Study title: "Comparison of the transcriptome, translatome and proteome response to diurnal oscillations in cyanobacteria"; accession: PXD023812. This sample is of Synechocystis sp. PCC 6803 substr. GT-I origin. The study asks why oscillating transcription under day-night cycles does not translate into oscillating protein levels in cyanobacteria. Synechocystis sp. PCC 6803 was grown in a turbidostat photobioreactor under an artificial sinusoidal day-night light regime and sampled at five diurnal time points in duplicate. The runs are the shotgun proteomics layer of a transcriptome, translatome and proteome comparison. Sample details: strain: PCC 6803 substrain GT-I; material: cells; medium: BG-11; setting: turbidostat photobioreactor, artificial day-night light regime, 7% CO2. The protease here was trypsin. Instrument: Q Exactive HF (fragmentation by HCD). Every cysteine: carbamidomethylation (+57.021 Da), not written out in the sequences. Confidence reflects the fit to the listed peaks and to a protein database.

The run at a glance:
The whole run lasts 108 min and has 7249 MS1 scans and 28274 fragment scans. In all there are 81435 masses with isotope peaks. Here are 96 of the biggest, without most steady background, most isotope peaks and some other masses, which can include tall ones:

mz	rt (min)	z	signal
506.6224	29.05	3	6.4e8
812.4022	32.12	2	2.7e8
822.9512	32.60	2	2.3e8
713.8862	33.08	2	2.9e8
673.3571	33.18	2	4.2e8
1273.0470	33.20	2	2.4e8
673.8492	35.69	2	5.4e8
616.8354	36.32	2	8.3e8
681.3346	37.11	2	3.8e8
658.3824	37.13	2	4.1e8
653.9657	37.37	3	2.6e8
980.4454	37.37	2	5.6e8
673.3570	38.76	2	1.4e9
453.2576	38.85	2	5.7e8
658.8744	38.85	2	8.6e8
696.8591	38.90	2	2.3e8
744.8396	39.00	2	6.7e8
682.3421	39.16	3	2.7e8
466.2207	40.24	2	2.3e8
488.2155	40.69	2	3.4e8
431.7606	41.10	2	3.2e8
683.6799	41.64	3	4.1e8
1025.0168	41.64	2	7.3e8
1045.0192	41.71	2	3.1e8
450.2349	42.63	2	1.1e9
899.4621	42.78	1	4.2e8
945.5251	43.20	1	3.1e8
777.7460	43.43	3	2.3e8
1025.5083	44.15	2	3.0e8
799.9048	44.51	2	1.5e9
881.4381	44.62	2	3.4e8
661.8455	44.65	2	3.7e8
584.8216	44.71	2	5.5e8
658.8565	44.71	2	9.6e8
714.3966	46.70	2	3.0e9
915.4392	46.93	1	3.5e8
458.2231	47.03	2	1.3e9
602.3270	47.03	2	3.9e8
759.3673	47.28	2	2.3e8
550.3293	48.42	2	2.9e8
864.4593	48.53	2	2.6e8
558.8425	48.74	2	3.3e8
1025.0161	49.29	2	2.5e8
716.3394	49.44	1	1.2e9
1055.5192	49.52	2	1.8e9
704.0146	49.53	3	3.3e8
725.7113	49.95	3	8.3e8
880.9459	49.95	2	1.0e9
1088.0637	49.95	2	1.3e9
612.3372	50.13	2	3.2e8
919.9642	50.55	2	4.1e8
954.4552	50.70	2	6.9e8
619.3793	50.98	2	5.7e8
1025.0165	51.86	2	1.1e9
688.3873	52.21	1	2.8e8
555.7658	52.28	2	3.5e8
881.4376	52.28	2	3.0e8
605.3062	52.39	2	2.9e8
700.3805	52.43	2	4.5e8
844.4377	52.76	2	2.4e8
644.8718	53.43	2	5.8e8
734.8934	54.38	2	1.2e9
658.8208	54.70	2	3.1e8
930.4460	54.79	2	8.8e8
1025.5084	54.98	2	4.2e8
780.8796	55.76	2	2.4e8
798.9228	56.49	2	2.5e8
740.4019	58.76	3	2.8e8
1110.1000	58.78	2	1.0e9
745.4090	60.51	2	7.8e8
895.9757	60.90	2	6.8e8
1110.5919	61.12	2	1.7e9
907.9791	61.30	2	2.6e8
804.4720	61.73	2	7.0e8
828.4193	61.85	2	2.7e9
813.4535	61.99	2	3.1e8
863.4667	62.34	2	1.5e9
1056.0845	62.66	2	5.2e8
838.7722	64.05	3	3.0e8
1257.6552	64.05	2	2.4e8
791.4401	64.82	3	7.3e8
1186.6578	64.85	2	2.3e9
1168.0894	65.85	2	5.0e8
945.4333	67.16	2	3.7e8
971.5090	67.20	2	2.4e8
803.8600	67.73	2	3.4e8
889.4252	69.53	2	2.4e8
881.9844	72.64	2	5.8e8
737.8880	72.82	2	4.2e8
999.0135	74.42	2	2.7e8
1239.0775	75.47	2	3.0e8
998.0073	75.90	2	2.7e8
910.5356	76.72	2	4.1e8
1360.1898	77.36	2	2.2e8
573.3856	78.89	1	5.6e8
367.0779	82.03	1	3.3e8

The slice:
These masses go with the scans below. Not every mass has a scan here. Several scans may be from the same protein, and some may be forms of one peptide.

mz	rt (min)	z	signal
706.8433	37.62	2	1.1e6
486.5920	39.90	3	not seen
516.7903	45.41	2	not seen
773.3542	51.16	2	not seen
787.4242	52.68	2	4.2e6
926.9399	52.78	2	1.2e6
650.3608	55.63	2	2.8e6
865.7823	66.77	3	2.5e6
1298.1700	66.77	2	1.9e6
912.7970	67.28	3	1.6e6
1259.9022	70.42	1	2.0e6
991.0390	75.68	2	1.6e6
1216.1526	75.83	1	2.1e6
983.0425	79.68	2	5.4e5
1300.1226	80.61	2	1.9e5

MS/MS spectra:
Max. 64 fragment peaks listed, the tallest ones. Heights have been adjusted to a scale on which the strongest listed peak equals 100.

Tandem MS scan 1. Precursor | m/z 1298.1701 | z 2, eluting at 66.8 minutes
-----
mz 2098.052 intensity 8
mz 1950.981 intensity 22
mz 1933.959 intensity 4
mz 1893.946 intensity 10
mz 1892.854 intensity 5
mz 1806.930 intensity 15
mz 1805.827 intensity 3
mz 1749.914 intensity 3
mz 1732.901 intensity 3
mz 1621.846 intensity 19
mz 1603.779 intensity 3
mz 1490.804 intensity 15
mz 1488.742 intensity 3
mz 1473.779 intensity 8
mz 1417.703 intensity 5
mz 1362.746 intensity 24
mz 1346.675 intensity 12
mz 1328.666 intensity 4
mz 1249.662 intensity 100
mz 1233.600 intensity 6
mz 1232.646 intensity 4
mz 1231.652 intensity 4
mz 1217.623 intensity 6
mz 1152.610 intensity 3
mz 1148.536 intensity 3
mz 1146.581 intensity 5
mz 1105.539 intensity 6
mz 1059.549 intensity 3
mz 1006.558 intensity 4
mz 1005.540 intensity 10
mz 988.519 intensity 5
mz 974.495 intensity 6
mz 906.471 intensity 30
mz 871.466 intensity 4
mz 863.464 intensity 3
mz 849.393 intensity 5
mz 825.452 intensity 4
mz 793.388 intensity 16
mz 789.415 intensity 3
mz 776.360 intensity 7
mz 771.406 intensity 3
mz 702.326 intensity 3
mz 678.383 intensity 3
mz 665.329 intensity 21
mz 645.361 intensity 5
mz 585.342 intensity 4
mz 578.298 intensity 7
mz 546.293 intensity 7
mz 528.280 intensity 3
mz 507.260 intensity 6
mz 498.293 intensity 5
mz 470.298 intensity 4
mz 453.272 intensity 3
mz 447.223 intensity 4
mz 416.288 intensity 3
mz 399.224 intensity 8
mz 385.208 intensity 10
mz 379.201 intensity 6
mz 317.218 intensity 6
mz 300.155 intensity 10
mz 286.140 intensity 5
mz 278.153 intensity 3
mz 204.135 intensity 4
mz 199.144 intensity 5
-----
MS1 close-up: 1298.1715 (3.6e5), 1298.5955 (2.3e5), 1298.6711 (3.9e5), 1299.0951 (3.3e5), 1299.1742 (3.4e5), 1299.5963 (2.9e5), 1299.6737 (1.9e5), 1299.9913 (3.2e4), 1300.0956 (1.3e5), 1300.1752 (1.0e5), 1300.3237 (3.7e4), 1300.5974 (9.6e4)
Proposed sequence: VVGELFGSGQMQLPFVLQSAQTMK [99%]
Protein: Methionine synthase (metH, Q55786)
Annotated peaks:
199.144 b2
278.153 y2
286.140 VGE internal
379.201 y3
385.208 b4
399.224 VGEL internal
447.223 GELF internal
470.298 a5
498.293 b5
507.260 y4
578.298 y5
585.342 PFVLQ internal
645.361 b6
665.329 y6
771.406 b8-H2O
776.360 y7-NH3
789.415 b8
793.388 y7
906.471 y8
974.495 b10
988.519 y9-NH3
1005.540 y9
1105.539 b11
1152.610 y10
1231.652 y11-H2O
1232.646 y11-NH3
1233.600 b12
1249.662 y11
1328.666 b13-H2O
1346.675 b13
1362.746 y12
1473.779 y13-NH3
1490.804 y13
1621.846 y14
1749.914 y15
1806.930 y16
1893.946 y17
1933.959 y18-NH3
1950.981 y18
2098.052 y19
Probable second peptide in the scan: EVASGLM(+15.99)SSDDAAEASAYFDFVIGK [z=2] - y2 204.135, b3 300.155, y3 317.218, y4 416.288, y6 678.383, y7 825.452, y9 1059.549, y10 1146.581, y11 1217.623, y13 1417.703, y14 1488.742, y17 1805.827, y18 1892.854

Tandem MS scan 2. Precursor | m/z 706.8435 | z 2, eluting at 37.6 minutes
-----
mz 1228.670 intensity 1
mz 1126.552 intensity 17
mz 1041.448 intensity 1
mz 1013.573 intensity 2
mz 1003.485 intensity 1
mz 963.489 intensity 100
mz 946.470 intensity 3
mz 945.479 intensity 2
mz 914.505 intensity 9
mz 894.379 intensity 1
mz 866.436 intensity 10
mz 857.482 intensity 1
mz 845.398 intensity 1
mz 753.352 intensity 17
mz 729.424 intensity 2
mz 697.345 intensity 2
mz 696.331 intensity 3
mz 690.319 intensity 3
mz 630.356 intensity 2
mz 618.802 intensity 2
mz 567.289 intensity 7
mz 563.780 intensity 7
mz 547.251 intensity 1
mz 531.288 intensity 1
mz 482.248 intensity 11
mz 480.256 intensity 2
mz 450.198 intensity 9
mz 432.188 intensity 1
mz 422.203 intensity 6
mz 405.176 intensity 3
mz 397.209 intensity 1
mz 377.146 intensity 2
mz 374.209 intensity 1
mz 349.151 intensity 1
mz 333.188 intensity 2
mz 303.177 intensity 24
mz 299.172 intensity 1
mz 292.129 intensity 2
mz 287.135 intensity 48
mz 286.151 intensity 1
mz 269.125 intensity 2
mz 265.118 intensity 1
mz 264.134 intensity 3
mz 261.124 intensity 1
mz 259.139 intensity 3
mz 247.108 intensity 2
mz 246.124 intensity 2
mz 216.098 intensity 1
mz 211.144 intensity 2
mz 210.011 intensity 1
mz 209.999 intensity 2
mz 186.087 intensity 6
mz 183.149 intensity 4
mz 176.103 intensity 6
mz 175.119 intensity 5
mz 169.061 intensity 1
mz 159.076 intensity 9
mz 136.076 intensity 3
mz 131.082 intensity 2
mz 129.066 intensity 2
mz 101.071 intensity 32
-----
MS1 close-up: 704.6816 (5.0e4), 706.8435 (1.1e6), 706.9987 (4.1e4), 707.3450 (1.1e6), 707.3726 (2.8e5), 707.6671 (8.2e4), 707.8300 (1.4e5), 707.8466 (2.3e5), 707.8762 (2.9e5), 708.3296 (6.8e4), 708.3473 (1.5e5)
Proposed sequence: TGQYPLGESFSAR [99%]
Protein: Glucosylglycerol-phosphate phosphatase (stpA, Q55034)
Annotated peaks:
101.071 Imm-Q
131.082 a2
136.076 Imm-Y
159.076 b2
175.119 y1
183.149 PL-CO internal
186.087 GQ internal
211.144 PL internal
259.139 a3
261.124 YP internal
264.134 QY-CO internal
269.125 b3-H2O
287.135 b3
292.129 QY internal
333.188 y3
349.151 GQY internal
374.209 YPL internal
397.209 PLGE internal
422.203 a4
432.188 b4-H2O
450.198 b4
480.256 y4
482.248 y9^2
547.251 b5
563.780 y10^2
567.289 y5
618.802 y11-H2O^2
696.331 y6
753.352 y7
866.436 y8
945.479 y9-H2O
946.470 y9-NH3
963.489 y9
1126.552 y10

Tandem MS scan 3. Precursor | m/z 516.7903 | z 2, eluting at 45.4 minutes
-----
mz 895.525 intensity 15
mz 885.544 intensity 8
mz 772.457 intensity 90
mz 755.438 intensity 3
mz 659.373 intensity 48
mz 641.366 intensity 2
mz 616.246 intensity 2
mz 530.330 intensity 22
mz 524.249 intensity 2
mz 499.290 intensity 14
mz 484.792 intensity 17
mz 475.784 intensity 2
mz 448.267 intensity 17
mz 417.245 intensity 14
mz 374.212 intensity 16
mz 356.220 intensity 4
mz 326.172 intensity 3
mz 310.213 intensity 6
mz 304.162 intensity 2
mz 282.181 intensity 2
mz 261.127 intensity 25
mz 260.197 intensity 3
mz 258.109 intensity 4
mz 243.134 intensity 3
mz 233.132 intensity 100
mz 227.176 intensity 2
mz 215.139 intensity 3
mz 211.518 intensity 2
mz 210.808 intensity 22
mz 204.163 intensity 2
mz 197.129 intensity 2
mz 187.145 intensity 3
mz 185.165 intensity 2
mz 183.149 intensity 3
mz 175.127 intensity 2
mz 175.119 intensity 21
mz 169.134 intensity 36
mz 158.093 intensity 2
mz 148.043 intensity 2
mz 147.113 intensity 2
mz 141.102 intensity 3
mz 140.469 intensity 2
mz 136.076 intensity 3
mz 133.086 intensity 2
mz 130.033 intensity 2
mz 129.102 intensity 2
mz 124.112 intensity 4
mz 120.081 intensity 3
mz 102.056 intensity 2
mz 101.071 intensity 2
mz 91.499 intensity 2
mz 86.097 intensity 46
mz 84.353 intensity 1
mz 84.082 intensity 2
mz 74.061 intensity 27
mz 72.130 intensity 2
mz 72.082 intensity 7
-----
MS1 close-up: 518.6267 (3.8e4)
Proposed sequence: M(+15.99)ILELIER [99%]
Protein: Putative cell division topological specificity factor (minE, Q55899)
Annotated peaks:
86.097 Imm-L/I
102.056 Imm-E
158.093 y1-NH3
175.119 y1
197.129 b2-CH4SO
215.139 LE-CO internal
227.176 IL internal
233.132 a2
243.134 LE internal
261.127 b2
304.162 y2
310.213 b3-CH4SO
356.220 ILE internal
374.212 b3
417.245 y3
484.792 p-CH4SO^2
530.330 y4
641.366 y5-H2O
659.373 y5
755.438 y6-NH3
772.457 y6
885.544 y7

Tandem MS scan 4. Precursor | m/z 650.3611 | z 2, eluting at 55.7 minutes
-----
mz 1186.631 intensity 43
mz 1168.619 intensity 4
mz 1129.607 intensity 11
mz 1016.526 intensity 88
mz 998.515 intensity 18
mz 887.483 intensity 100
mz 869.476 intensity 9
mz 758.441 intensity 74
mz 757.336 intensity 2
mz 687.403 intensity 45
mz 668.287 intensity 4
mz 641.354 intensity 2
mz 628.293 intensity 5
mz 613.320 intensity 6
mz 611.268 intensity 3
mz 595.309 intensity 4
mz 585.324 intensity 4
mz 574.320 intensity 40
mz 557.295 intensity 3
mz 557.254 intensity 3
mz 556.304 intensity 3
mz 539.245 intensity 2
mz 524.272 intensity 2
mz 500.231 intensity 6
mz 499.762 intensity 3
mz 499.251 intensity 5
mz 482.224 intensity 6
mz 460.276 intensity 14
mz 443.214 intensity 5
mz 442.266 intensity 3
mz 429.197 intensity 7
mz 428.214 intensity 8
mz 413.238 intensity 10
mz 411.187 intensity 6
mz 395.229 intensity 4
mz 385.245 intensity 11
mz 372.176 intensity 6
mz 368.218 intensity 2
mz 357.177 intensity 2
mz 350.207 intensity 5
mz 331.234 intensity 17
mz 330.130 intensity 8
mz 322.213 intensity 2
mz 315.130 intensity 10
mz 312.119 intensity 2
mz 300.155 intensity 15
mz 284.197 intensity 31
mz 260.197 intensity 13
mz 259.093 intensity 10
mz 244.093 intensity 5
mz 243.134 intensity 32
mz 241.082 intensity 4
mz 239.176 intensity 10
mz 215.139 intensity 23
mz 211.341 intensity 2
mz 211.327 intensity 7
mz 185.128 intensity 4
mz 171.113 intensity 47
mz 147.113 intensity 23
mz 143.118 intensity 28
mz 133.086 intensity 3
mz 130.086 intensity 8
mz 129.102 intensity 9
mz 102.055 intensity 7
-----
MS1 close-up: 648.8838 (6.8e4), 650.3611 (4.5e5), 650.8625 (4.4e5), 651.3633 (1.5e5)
Proposed sequence: LGLEEALNEALK [99%]
Protein: Methionine synthase (metH, Q55786)
Annotated peaks:
102.055 Imm-E
129.102 y1-H2O
130.086 y1-NH3
143.118 a2
147.113 y1
171.113 b2
185.128 AL internal
215.139 LE-CO internal
241.082 EE-H2O internal
243.134 LE internal
244.093 NE internal
259.093 EE internal
260.197 y2
284.197 b3
300.155 GLE internal
312.119 EEA-H2O internal
315.130 NEA internal
330.130 EEA internal
331.234 y3
357.177 LNE internal
372.176 LEE internal
385.245 a4
395.229 b4-H2O
413.238 b4
428.214 EALN internal
429.197 GLEE internal
442.266 y4-H2O
443.214 LEEA internal
460.276 y4
499.762 y9-H2O^2
524.272 b5-H2O
556.304 y5-H2O
557.295 y5-NH3
574.320 y5
585.324 a6
595.309 b6-H2O
613.320 b6
641.354 p-H2O^2
687.403 y6
758.441 y7
869.476 y8-H2O
887.483 y8
998.515 y9-H2O
1016.526 y9
1129.607 y10
1168.619 y11-H2O
1186.631 y11

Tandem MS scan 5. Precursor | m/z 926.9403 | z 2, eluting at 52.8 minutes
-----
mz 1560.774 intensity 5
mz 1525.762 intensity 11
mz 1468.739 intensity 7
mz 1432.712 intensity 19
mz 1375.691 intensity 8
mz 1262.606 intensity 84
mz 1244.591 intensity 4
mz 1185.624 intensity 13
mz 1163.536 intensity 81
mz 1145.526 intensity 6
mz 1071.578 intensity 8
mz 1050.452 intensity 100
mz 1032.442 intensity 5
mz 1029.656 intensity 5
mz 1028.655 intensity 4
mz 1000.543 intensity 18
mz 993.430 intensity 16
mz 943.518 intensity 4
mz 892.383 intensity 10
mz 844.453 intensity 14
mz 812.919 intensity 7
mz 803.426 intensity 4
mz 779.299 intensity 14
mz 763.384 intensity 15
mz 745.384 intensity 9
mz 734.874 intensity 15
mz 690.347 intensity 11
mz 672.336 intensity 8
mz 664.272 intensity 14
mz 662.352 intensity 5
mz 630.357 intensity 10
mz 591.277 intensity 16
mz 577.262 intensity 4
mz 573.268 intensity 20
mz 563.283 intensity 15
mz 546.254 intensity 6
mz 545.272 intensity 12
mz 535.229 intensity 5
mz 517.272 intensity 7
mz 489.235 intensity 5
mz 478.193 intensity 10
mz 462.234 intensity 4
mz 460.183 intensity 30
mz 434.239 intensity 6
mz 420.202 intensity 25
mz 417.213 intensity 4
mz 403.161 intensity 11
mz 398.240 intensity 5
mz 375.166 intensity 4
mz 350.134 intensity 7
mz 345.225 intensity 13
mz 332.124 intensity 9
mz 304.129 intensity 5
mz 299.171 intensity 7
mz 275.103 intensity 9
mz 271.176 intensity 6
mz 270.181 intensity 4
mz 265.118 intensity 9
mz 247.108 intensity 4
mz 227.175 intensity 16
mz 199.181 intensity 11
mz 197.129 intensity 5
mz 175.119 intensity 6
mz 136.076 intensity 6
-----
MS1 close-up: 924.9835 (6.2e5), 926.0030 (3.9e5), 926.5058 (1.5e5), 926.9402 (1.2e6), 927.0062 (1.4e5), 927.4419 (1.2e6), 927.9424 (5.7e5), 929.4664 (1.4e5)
Proposed sequence: EYGAGIVIGTIDEDGMGR [99%]
Protein: Methionine synthase (metH, Q55786)
Annotated peaks:
136.076 Imm-Y
175.119 y1
265.118 a2
270.181 GIV internal
275.103 b2-H2O
299.171 GAGI internal
332.124 b3-H2O
350.134 b3
403.161 b4-H2O
420.202 y4
460.183 b5-H2O
478.193 b5
535.229 y5
563.283 a6
573.268 b6-H2O
591.277 b6
662.352 a7
664.272 y6
672.336 b7-H2O
690.347 b7
779.299 y7
803.426 b8
892.383 y8
993.430 y9
1032.442 y10-H2O
1050.452 y10
1145.526 y11-H2O
1163.536 y11
1244.591 y12-H2O
1262.606 y12
1375.691 y13
1432.712 y14
1560.774 y16

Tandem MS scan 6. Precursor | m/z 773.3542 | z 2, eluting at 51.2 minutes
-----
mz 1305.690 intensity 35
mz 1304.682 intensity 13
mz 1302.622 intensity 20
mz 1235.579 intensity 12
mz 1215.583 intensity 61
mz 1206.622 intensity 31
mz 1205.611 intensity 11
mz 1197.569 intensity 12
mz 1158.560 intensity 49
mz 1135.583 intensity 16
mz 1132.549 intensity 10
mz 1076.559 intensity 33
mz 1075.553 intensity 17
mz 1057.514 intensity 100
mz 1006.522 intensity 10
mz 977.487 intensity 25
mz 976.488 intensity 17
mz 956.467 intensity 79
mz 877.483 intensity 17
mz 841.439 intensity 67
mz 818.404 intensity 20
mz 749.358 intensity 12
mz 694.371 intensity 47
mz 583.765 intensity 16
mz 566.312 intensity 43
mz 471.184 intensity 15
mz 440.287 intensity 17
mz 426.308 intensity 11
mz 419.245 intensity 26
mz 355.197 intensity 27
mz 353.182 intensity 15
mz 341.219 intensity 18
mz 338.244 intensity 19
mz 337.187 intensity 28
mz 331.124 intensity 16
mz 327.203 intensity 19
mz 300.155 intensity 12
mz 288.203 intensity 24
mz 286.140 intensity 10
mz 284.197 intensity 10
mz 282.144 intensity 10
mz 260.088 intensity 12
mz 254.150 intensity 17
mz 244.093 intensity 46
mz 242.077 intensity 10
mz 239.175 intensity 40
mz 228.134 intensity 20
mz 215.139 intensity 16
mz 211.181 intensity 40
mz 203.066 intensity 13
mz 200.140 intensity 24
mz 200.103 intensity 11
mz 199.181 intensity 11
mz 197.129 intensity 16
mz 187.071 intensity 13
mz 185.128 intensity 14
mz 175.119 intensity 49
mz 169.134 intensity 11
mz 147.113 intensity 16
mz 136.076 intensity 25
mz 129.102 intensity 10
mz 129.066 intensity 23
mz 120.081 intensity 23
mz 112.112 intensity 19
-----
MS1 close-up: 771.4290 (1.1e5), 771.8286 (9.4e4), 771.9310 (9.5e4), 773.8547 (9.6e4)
Proposed sequence: AGDSGTTDFQFMLR [99%]
Protein: Glucosylglycerol-phosphate phosphatase (stpA, Q55034)
Annotated peaks:
120.081 Imm-F
129.066 b2
175.119 y1
203.066 DS internal
242.077 GDS-H2O internal
244.093 b3
260.088 GDS internal
288.203 y2
331.124 b4
419.245 y3
471.184 b6-H2O
566.312 y4
694.371 y5
841.439 y6
956.467 y7
1057.514 y8
1158.560 y9
1197.569 y10-H2O
1215.583 y10
1302.622 y11

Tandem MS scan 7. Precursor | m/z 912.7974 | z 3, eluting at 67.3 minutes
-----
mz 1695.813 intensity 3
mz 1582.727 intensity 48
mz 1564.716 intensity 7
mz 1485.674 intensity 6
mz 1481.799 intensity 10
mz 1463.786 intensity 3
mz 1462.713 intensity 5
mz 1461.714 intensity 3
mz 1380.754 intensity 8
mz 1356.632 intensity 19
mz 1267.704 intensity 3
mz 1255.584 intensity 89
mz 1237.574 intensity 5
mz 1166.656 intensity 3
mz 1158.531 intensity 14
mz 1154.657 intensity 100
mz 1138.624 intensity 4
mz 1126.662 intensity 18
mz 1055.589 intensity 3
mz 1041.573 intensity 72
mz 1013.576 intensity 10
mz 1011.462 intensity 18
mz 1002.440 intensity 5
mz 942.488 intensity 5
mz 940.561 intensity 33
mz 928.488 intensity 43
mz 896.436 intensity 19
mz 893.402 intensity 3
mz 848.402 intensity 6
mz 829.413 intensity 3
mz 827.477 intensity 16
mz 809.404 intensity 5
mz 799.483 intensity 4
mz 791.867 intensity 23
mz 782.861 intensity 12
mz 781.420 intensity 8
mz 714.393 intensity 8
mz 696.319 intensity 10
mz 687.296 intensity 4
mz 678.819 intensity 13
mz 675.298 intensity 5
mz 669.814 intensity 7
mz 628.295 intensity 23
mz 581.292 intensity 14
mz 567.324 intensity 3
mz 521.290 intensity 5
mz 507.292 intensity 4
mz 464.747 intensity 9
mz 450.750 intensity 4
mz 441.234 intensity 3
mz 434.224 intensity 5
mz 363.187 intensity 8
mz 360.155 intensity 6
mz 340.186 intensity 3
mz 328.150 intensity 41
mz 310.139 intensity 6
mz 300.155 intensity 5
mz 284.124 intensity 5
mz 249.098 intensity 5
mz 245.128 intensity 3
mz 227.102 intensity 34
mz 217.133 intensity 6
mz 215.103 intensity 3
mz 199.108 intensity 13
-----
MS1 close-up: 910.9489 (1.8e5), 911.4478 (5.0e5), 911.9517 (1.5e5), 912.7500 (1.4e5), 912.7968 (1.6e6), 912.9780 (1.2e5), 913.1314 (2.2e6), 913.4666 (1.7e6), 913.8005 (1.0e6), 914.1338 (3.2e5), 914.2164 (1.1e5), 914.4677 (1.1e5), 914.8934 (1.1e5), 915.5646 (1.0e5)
Proposed sequence: VDPVRDVFILPETPFDSLDFASEK [99%]
Protein: Uncharacterized protein sll0936 (sll0936, P72861)
Annotated peaks:
199.108 TP internal
215.103 b2
217.133 PF-CO internal
227.102 PE internal
245.128 PF internal
310.139 PET-H2O internal
328.150 PET internal
340.186 LPE internal
360.155 PFD internal
363.187 y3
434.224 y4
441.234 LPET internal
464.747 b8^2
521.290 b9^2
567.324 b5
581.292 y5
628.295 y11^2
669.814 y12-H2O^2
675.298 PFDSLD internal
678.819 y12^2
687.296 PETPFD internal
696.319 y6
714.393 PVRDVF internal
781.420 b7
782.861 y14-H2O^2
791.867 y14^2
809.404 y7
848.402 y15^2
896.436 y8
928.488 b8
1011.462 y9
1013.576 a9
1041.573 b9
1126.662 a10
1154.657 b10
1158.531 y10
1237.574 y11-H2O
1255.584 y11
1356.632 y12
1380.754 b12
1463.786 b13-H2O
1481.799 b13
1485.674 y13
1564.716 y14-H2O
1582.727 y14
1695.813 y15

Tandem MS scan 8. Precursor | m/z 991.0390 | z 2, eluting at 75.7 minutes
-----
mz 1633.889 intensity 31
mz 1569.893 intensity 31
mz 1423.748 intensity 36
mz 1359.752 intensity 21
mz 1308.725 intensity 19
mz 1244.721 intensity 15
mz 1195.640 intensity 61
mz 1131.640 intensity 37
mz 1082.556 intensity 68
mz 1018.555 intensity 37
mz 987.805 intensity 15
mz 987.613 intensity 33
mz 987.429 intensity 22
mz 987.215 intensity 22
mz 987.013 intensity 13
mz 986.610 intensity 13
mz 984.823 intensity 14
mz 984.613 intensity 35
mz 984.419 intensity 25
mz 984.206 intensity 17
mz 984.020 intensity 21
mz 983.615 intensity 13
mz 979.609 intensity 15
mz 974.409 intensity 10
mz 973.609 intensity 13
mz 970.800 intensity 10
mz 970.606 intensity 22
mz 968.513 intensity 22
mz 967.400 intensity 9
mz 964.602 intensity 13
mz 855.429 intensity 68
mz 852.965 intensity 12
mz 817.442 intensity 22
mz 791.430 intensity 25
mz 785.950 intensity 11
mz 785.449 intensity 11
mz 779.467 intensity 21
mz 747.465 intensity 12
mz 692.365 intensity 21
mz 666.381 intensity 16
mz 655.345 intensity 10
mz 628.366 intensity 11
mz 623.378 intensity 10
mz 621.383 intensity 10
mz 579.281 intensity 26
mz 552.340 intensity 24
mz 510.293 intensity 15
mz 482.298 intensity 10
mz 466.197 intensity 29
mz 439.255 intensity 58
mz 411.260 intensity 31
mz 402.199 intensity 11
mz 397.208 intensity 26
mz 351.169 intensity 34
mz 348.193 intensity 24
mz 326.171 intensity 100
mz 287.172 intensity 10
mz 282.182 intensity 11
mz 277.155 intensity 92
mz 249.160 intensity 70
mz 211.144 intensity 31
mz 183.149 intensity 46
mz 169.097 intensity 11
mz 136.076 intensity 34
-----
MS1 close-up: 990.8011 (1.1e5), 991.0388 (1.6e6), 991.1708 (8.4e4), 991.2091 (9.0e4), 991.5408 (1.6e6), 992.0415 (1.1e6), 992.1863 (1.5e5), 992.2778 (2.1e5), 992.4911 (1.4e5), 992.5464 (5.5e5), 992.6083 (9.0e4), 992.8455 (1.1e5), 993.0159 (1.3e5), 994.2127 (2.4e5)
Proposed sequence: LYAPLDIINIYLLDGM(+15.99)K [99%]
Protein: Methionine synthase (metH, Q55786)
Annotated peaks:
136.076 Imm-Y
169.097 AP internal
183.149 PL-CO internal
211.144 PL internal
249.160 a2
277.155 b2
282.182 APL internal
287.172 y3-CH4SO
326.171 PLD internal
348.193 b3
351.169 y3
397.208 APLD internal
402.199 y4-CH4SO
439.255 PLDI internal
466.197 y4
552.340 PLDII internal
579.281 y5
628.366 y6-CH4SO
655.345 b6-H2O
666.381 PLDIIN internal
692.365 y6
785.449 y14-CH4SO^2
785.950 y14-CH4SO^2 13C
791.430 y7-CH4SO
817.442 y14^2
852.965 y15^2
855.429 y7
968.513 y8
1018.555 y9-CH4SO
1082.556 y9
1131.640 y10-CH4SO
1195.640 y10
1244.721 y11-CH4SO
1308.725 y11
1359.752 y12-CH4SO
1423.748 y12
1569.893 y14-CH4SO
1633.889 y14

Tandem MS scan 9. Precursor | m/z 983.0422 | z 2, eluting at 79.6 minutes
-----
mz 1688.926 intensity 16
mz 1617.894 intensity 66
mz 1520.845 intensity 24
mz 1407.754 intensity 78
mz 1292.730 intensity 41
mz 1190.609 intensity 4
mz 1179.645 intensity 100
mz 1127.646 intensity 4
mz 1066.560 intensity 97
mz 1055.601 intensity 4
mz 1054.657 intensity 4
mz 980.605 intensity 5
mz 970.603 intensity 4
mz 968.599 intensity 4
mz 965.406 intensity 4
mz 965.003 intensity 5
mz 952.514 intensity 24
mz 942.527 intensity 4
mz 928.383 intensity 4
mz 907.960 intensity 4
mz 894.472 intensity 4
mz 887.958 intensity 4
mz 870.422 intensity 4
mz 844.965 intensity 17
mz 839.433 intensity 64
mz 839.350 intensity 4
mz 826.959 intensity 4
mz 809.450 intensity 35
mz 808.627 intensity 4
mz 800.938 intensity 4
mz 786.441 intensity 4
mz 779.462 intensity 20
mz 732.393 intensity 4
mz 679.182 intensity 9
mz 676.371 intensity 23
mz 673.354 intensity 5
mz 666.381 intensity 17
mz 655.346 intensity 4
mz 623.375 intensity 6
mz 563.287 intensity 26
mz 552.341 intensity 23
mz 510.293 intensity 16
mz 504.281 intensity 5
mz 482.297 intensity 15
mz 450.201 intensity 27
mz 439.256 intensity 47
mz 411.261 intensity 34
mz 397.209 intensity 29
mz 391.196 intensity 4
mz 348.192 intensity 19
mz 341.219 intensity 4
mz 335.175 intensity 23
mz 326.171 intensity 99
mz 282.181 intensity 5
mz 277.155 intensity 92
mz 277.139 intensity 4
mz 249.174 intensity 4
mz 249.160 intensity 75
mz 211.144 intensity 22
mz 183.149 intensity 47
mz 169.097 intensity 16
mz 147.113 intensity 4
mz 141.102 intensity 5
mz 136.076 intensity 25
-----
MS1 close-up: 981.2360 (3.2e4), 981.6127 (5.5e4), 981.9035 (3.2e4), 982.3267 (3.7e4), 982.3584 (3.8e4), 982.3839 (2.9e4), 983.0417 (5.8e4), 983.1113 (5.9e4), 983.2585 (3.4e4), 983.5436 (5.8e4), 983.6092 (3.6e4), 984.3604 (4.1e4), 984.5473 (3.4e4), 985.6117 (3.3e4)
Compared with scan 8, this peptide measures about 15.99 Da lighter. Shared peaks include scan 8's b2 and b3. Moved by the same mass: that scan's y3 to 335.175, y4 to 450.201, y5 to 563.287, y6 to 676.371, y7 to 839.433.
Proposed sequence: LYAPLDIINIYLLDGMK [99%]
Protein: Methionine synthase (metH, Q55786)
Annotated peaks:
136.076 Imm-Y
141.102 AP-CO internal
147.113 y1
169.097 AP internal
183.149 PL-CO internal
211.144 PL internal
249.160 a2
277.155 b2
282.181 APL internal
326.171 PLD internal
335.175 y3
341.219 IIN internal
348.192 b3
391.196 NIY internal
397.209 APLD internal
439.256 PLDI internal
450.201 y4
504.281 INIY internal
552.341 PLDII internal
563.287 y5
655.346 b6-H2O
666.381 PLDIIN internal
673.354 b6
676.371 y6
786.441 b7
800.938 y14-NH3^2
809.450 y14^2
839.433 y7
844.965 y15^2
952.514 y8
1066.560 y9
1179.645 y10
1292.730 y11
1407.754 y12
1520.845 y13
1617.894 y14
1688.926 y15

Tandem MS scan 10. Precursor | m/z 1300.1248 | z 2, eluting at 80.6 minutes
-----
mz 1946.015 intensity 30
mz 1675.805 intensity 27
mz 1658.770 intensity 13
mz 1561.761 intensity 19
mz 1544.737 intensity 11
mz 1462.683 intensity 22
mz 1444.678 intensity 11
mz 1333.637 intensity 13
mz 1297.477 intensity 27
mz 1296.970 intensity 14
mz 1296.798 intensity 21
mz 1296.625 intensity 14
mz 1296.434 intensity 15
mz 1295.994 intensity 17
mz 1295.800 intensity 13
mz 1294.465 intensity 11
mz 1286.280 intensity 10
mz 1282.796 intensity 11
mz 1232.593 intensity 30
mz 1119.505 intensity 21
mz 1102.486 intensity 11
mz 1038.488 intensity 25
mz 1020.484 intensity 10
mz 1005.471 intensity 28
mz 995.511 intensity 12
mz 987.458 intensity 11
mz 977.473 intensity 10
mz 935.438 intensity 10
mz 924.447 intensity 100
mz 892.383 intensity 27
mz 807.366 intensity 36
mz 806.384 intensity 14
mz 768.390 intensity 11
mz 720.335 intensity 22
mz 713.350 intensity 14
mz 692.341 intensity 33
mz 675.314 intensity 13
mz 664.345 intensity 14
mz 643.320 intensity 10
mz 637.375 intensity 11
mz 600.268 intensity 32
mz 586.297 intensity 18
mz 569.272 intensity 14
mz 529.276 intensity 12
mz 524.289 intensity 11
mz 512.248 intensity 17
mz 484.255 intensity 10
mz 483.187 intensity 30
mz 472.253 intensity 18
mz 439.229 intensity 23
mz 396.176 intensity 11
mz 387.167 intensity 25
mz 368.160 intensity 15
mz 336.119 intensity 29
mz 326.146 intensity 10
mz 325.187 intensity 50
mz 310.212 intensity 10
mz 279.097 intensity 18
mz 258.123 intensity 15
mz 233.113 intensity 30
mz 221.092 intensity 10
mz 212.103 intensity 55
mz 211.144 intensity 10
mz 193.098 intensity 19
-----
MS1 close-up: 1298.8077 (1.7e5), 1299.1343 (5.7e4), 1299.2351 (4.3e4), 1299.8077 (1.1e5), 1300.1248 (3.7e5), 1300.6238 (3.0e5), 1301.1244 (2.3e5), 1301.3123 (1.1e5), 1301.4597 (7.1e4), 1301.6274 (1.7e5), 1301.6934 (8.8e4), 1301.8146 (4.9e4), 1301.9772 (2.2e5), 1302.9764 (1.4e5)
Proposed sequence: WAEYGLGDINLTEVNPNLFGYDV [99%]
Protein: Uncharacterized protein sll0936 (sll0936, P72861)
Annotated peaks:
193.098 YG-CO internal
212.103 NP internal
221.092 YG internal
233.113 y2
258.123 b2
279.097 YD internal
325.187 PNL internal
326.146 NPN internal
336.119 GYD internal
368.160 FGY internal
387.167 b3
396.176 y3
439.229 NPNL internal
472.253 PNLF internal
483.187 FGYD internal
529.276 PNLFG internal
600.268 y5
692.341 a6
713.350 y6
720.335 b6
892.383 b8
924.447 y8
977.473 a9
987.458 b9-H2O
1005.471 b9
1020.484 y9-H2O
1038.488 y9
1102.486 b10-NH3
1119.505 b10
1232.593 b11
1333.637 b12
1444.678 b13-H2O
1462.683 b13
1544.737 b14-NH3
1561.761 b14
1658.770 b15-NH3
1675.805 b15

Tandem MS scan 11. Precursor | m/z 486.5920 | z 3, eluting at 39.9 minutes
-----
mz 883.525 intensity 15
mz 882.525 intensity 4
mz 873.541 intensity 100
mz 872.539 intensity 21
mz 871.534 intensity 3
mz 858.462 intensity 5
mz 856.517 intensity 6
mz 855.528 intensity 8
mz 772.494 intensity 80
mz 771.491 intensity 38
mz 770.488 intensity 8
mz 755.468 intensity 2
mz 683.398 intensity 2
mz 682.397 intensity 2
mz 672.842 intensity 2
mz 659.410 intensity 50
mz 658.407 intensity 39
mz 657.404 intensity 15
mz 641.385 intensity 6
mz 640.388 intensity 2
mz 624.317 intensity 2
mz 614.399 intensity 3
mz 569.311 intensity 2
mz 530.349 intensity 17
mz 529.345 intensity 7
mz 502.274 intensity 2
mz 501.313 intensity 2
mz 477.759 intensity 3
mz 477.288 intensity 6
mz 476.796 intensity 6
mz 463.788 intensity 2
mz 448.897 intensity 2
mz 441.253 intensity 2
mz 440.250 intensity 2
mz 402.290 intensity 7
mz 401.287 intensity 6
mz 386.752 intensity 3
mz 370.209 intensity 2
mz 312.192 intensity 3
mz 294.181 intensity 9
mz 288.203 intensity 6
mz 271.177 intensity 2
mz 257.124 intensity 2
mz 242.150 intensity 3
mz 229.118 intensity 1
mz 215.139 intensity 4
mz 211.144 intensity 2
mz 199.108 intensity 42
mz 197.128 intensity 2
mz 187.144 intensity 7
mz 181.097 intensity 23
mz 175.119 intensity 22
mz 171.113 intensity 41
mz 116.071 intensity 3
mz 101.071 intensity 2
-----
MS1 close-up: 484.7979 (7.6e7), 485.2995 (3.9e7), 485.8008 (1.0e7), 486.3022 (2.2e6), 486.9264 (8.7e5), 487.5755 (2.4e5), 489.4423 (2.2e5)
Proposed sequence: LPTLGHVDYDSLK [90%]
Protein: Methionine synthase (metH, Q55786)
Annotated peaks:
211.144 b2
294.181 b3-H2O
312.192 b3
448.897 y12^3
624.317 y11^2
672.842 y12^2

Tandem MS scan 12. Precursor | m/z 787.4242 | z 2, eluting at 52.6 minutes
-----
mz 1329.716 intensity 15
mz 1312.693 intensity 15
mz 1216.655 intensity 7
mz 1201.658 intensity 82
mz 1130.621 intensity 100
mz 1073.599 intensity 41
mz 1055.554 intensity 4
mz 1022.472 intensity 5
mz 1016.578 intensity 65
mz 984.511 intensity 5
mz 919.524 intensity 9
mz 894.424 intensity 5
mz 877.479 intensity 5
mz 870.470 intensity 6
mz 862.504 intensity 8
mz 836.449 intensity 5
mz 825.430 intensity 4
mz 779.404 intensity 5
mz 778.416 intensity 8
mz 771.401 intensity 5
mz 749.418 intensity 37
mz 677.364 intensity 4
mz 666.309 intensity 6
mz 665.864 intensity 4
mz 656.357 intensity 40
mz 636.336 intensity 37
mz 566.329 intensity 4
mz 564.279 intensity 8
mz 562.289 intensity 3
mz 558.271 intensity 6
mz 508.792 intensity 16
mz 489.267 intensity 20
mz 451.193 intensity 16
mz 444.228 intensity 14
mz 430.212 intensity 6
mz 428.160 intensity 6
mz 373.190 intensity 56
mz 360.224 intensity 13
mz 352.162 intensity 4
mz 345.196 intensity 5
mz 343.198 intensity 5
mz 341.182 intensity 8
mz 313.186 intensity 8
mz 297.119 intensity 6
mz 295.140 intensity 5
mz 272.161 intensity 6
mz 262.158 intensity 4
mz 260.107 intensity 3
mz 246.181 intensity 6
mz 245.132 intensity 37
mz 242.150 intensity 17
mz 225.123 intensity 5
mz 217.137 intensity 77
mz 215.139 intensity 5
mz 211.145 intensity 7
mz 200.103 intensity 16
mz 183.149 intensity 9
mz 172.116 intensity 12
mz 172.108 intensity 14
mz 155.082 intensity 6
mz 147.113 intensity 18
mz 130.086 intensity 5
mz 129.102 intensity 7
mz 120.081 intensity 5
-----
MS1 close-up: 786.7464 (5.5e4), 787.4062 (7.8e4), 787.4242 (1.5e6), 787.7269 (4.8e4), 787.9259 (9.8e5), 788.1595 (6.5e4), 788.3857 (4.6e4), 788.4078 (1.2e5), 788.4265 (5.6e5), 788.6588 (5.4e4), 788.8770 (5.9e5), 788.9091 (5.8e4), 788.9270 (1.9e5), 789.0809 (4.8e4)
Proposed sequence: MLQAGGPGLLFENVK [99%]
Protein: Uncharacterized protein sll0936 (sll0936, P72861)
Annotated peaks:
120.081 Imm-F
129.102 y1-H2O
130.086 y1-NH3
147.113 y1
155.082 GP internal
172.108 QA-CO internal
200.103 QA internal
217.137 a2
242.150 LQ internal
245.132 b2
246.181 y2
313.186 LQA internal
343.198 y3-NH3
345.196 a3
360.224 y3
373.190 b3
444.228 b4
489.267 y4
508.792 y9^2
558.271 b6
636.336 y5
656.357 y13-H2O^2
749.418 y6
778.416 p-H2O^2
825.430 b9
862.504 y7
919.524 y8
1016.578 y9
1073.599 y10
1130.621 y11
1201.658 y12
1312.693 y13-NH3
1329.716 y13

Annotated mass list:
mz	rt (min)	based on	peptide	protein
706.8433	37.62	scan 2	TGQYPLGESFSAR	stpA
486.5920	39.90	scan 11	LPTLGHVDYDSLK	metH
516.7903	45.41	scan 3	M(+15.99)ILELIER	minE
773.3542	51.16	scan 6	AGDSGTTDFQFMLR	stpA
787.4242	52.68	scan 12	MLQAGGPGLLFENVK	sll0936
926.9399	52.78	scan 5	EYGAGIVIGTIDEDGMGR	metH
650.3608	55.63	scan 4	LGLEEALNEALK	metH
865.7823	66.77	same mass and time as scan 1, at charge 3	VVGELFGSGQMQLPFVLQSAQTMK	metH
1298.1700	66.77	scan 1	VVGELFGSGQMQLPFVLQSAQTMK	metH
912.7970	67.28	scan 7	VDPVRDVFILPETPFDSLDFASEK	sll0936
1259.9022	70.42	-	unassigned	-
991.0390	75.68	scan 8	LYAPLDIINIYLLDGM(+15.99)K	metH
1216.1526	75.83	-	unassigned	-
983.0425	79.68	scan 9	LYAPLDIINIYLLDGMK	metH
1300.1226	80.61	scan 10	WAEYGLGDINLTEVNPNLFGYDV	sll0936

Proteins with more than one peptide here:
- Scans 1, 4, 5, 8, 9 and 11: 5 peptides of Methionine synthase (metH, Q55786). These scans cover residues 130-142, 456-473 and 652-704 of its 1195 residues.
- Scans 2 and 6: 2 peptides of Glucosylglycerol-phosphate phosphatase (stpA, Q55034). These scans cover residues 237-250 and 270-282 of its 422 residues.
- Scans 7, 10 and 12: 3 peptides of Uncharacterized protein sll0936 (sll0936, P72861). These scans cover residues 38-52, 415-438 and 479-501 of its 501 residues.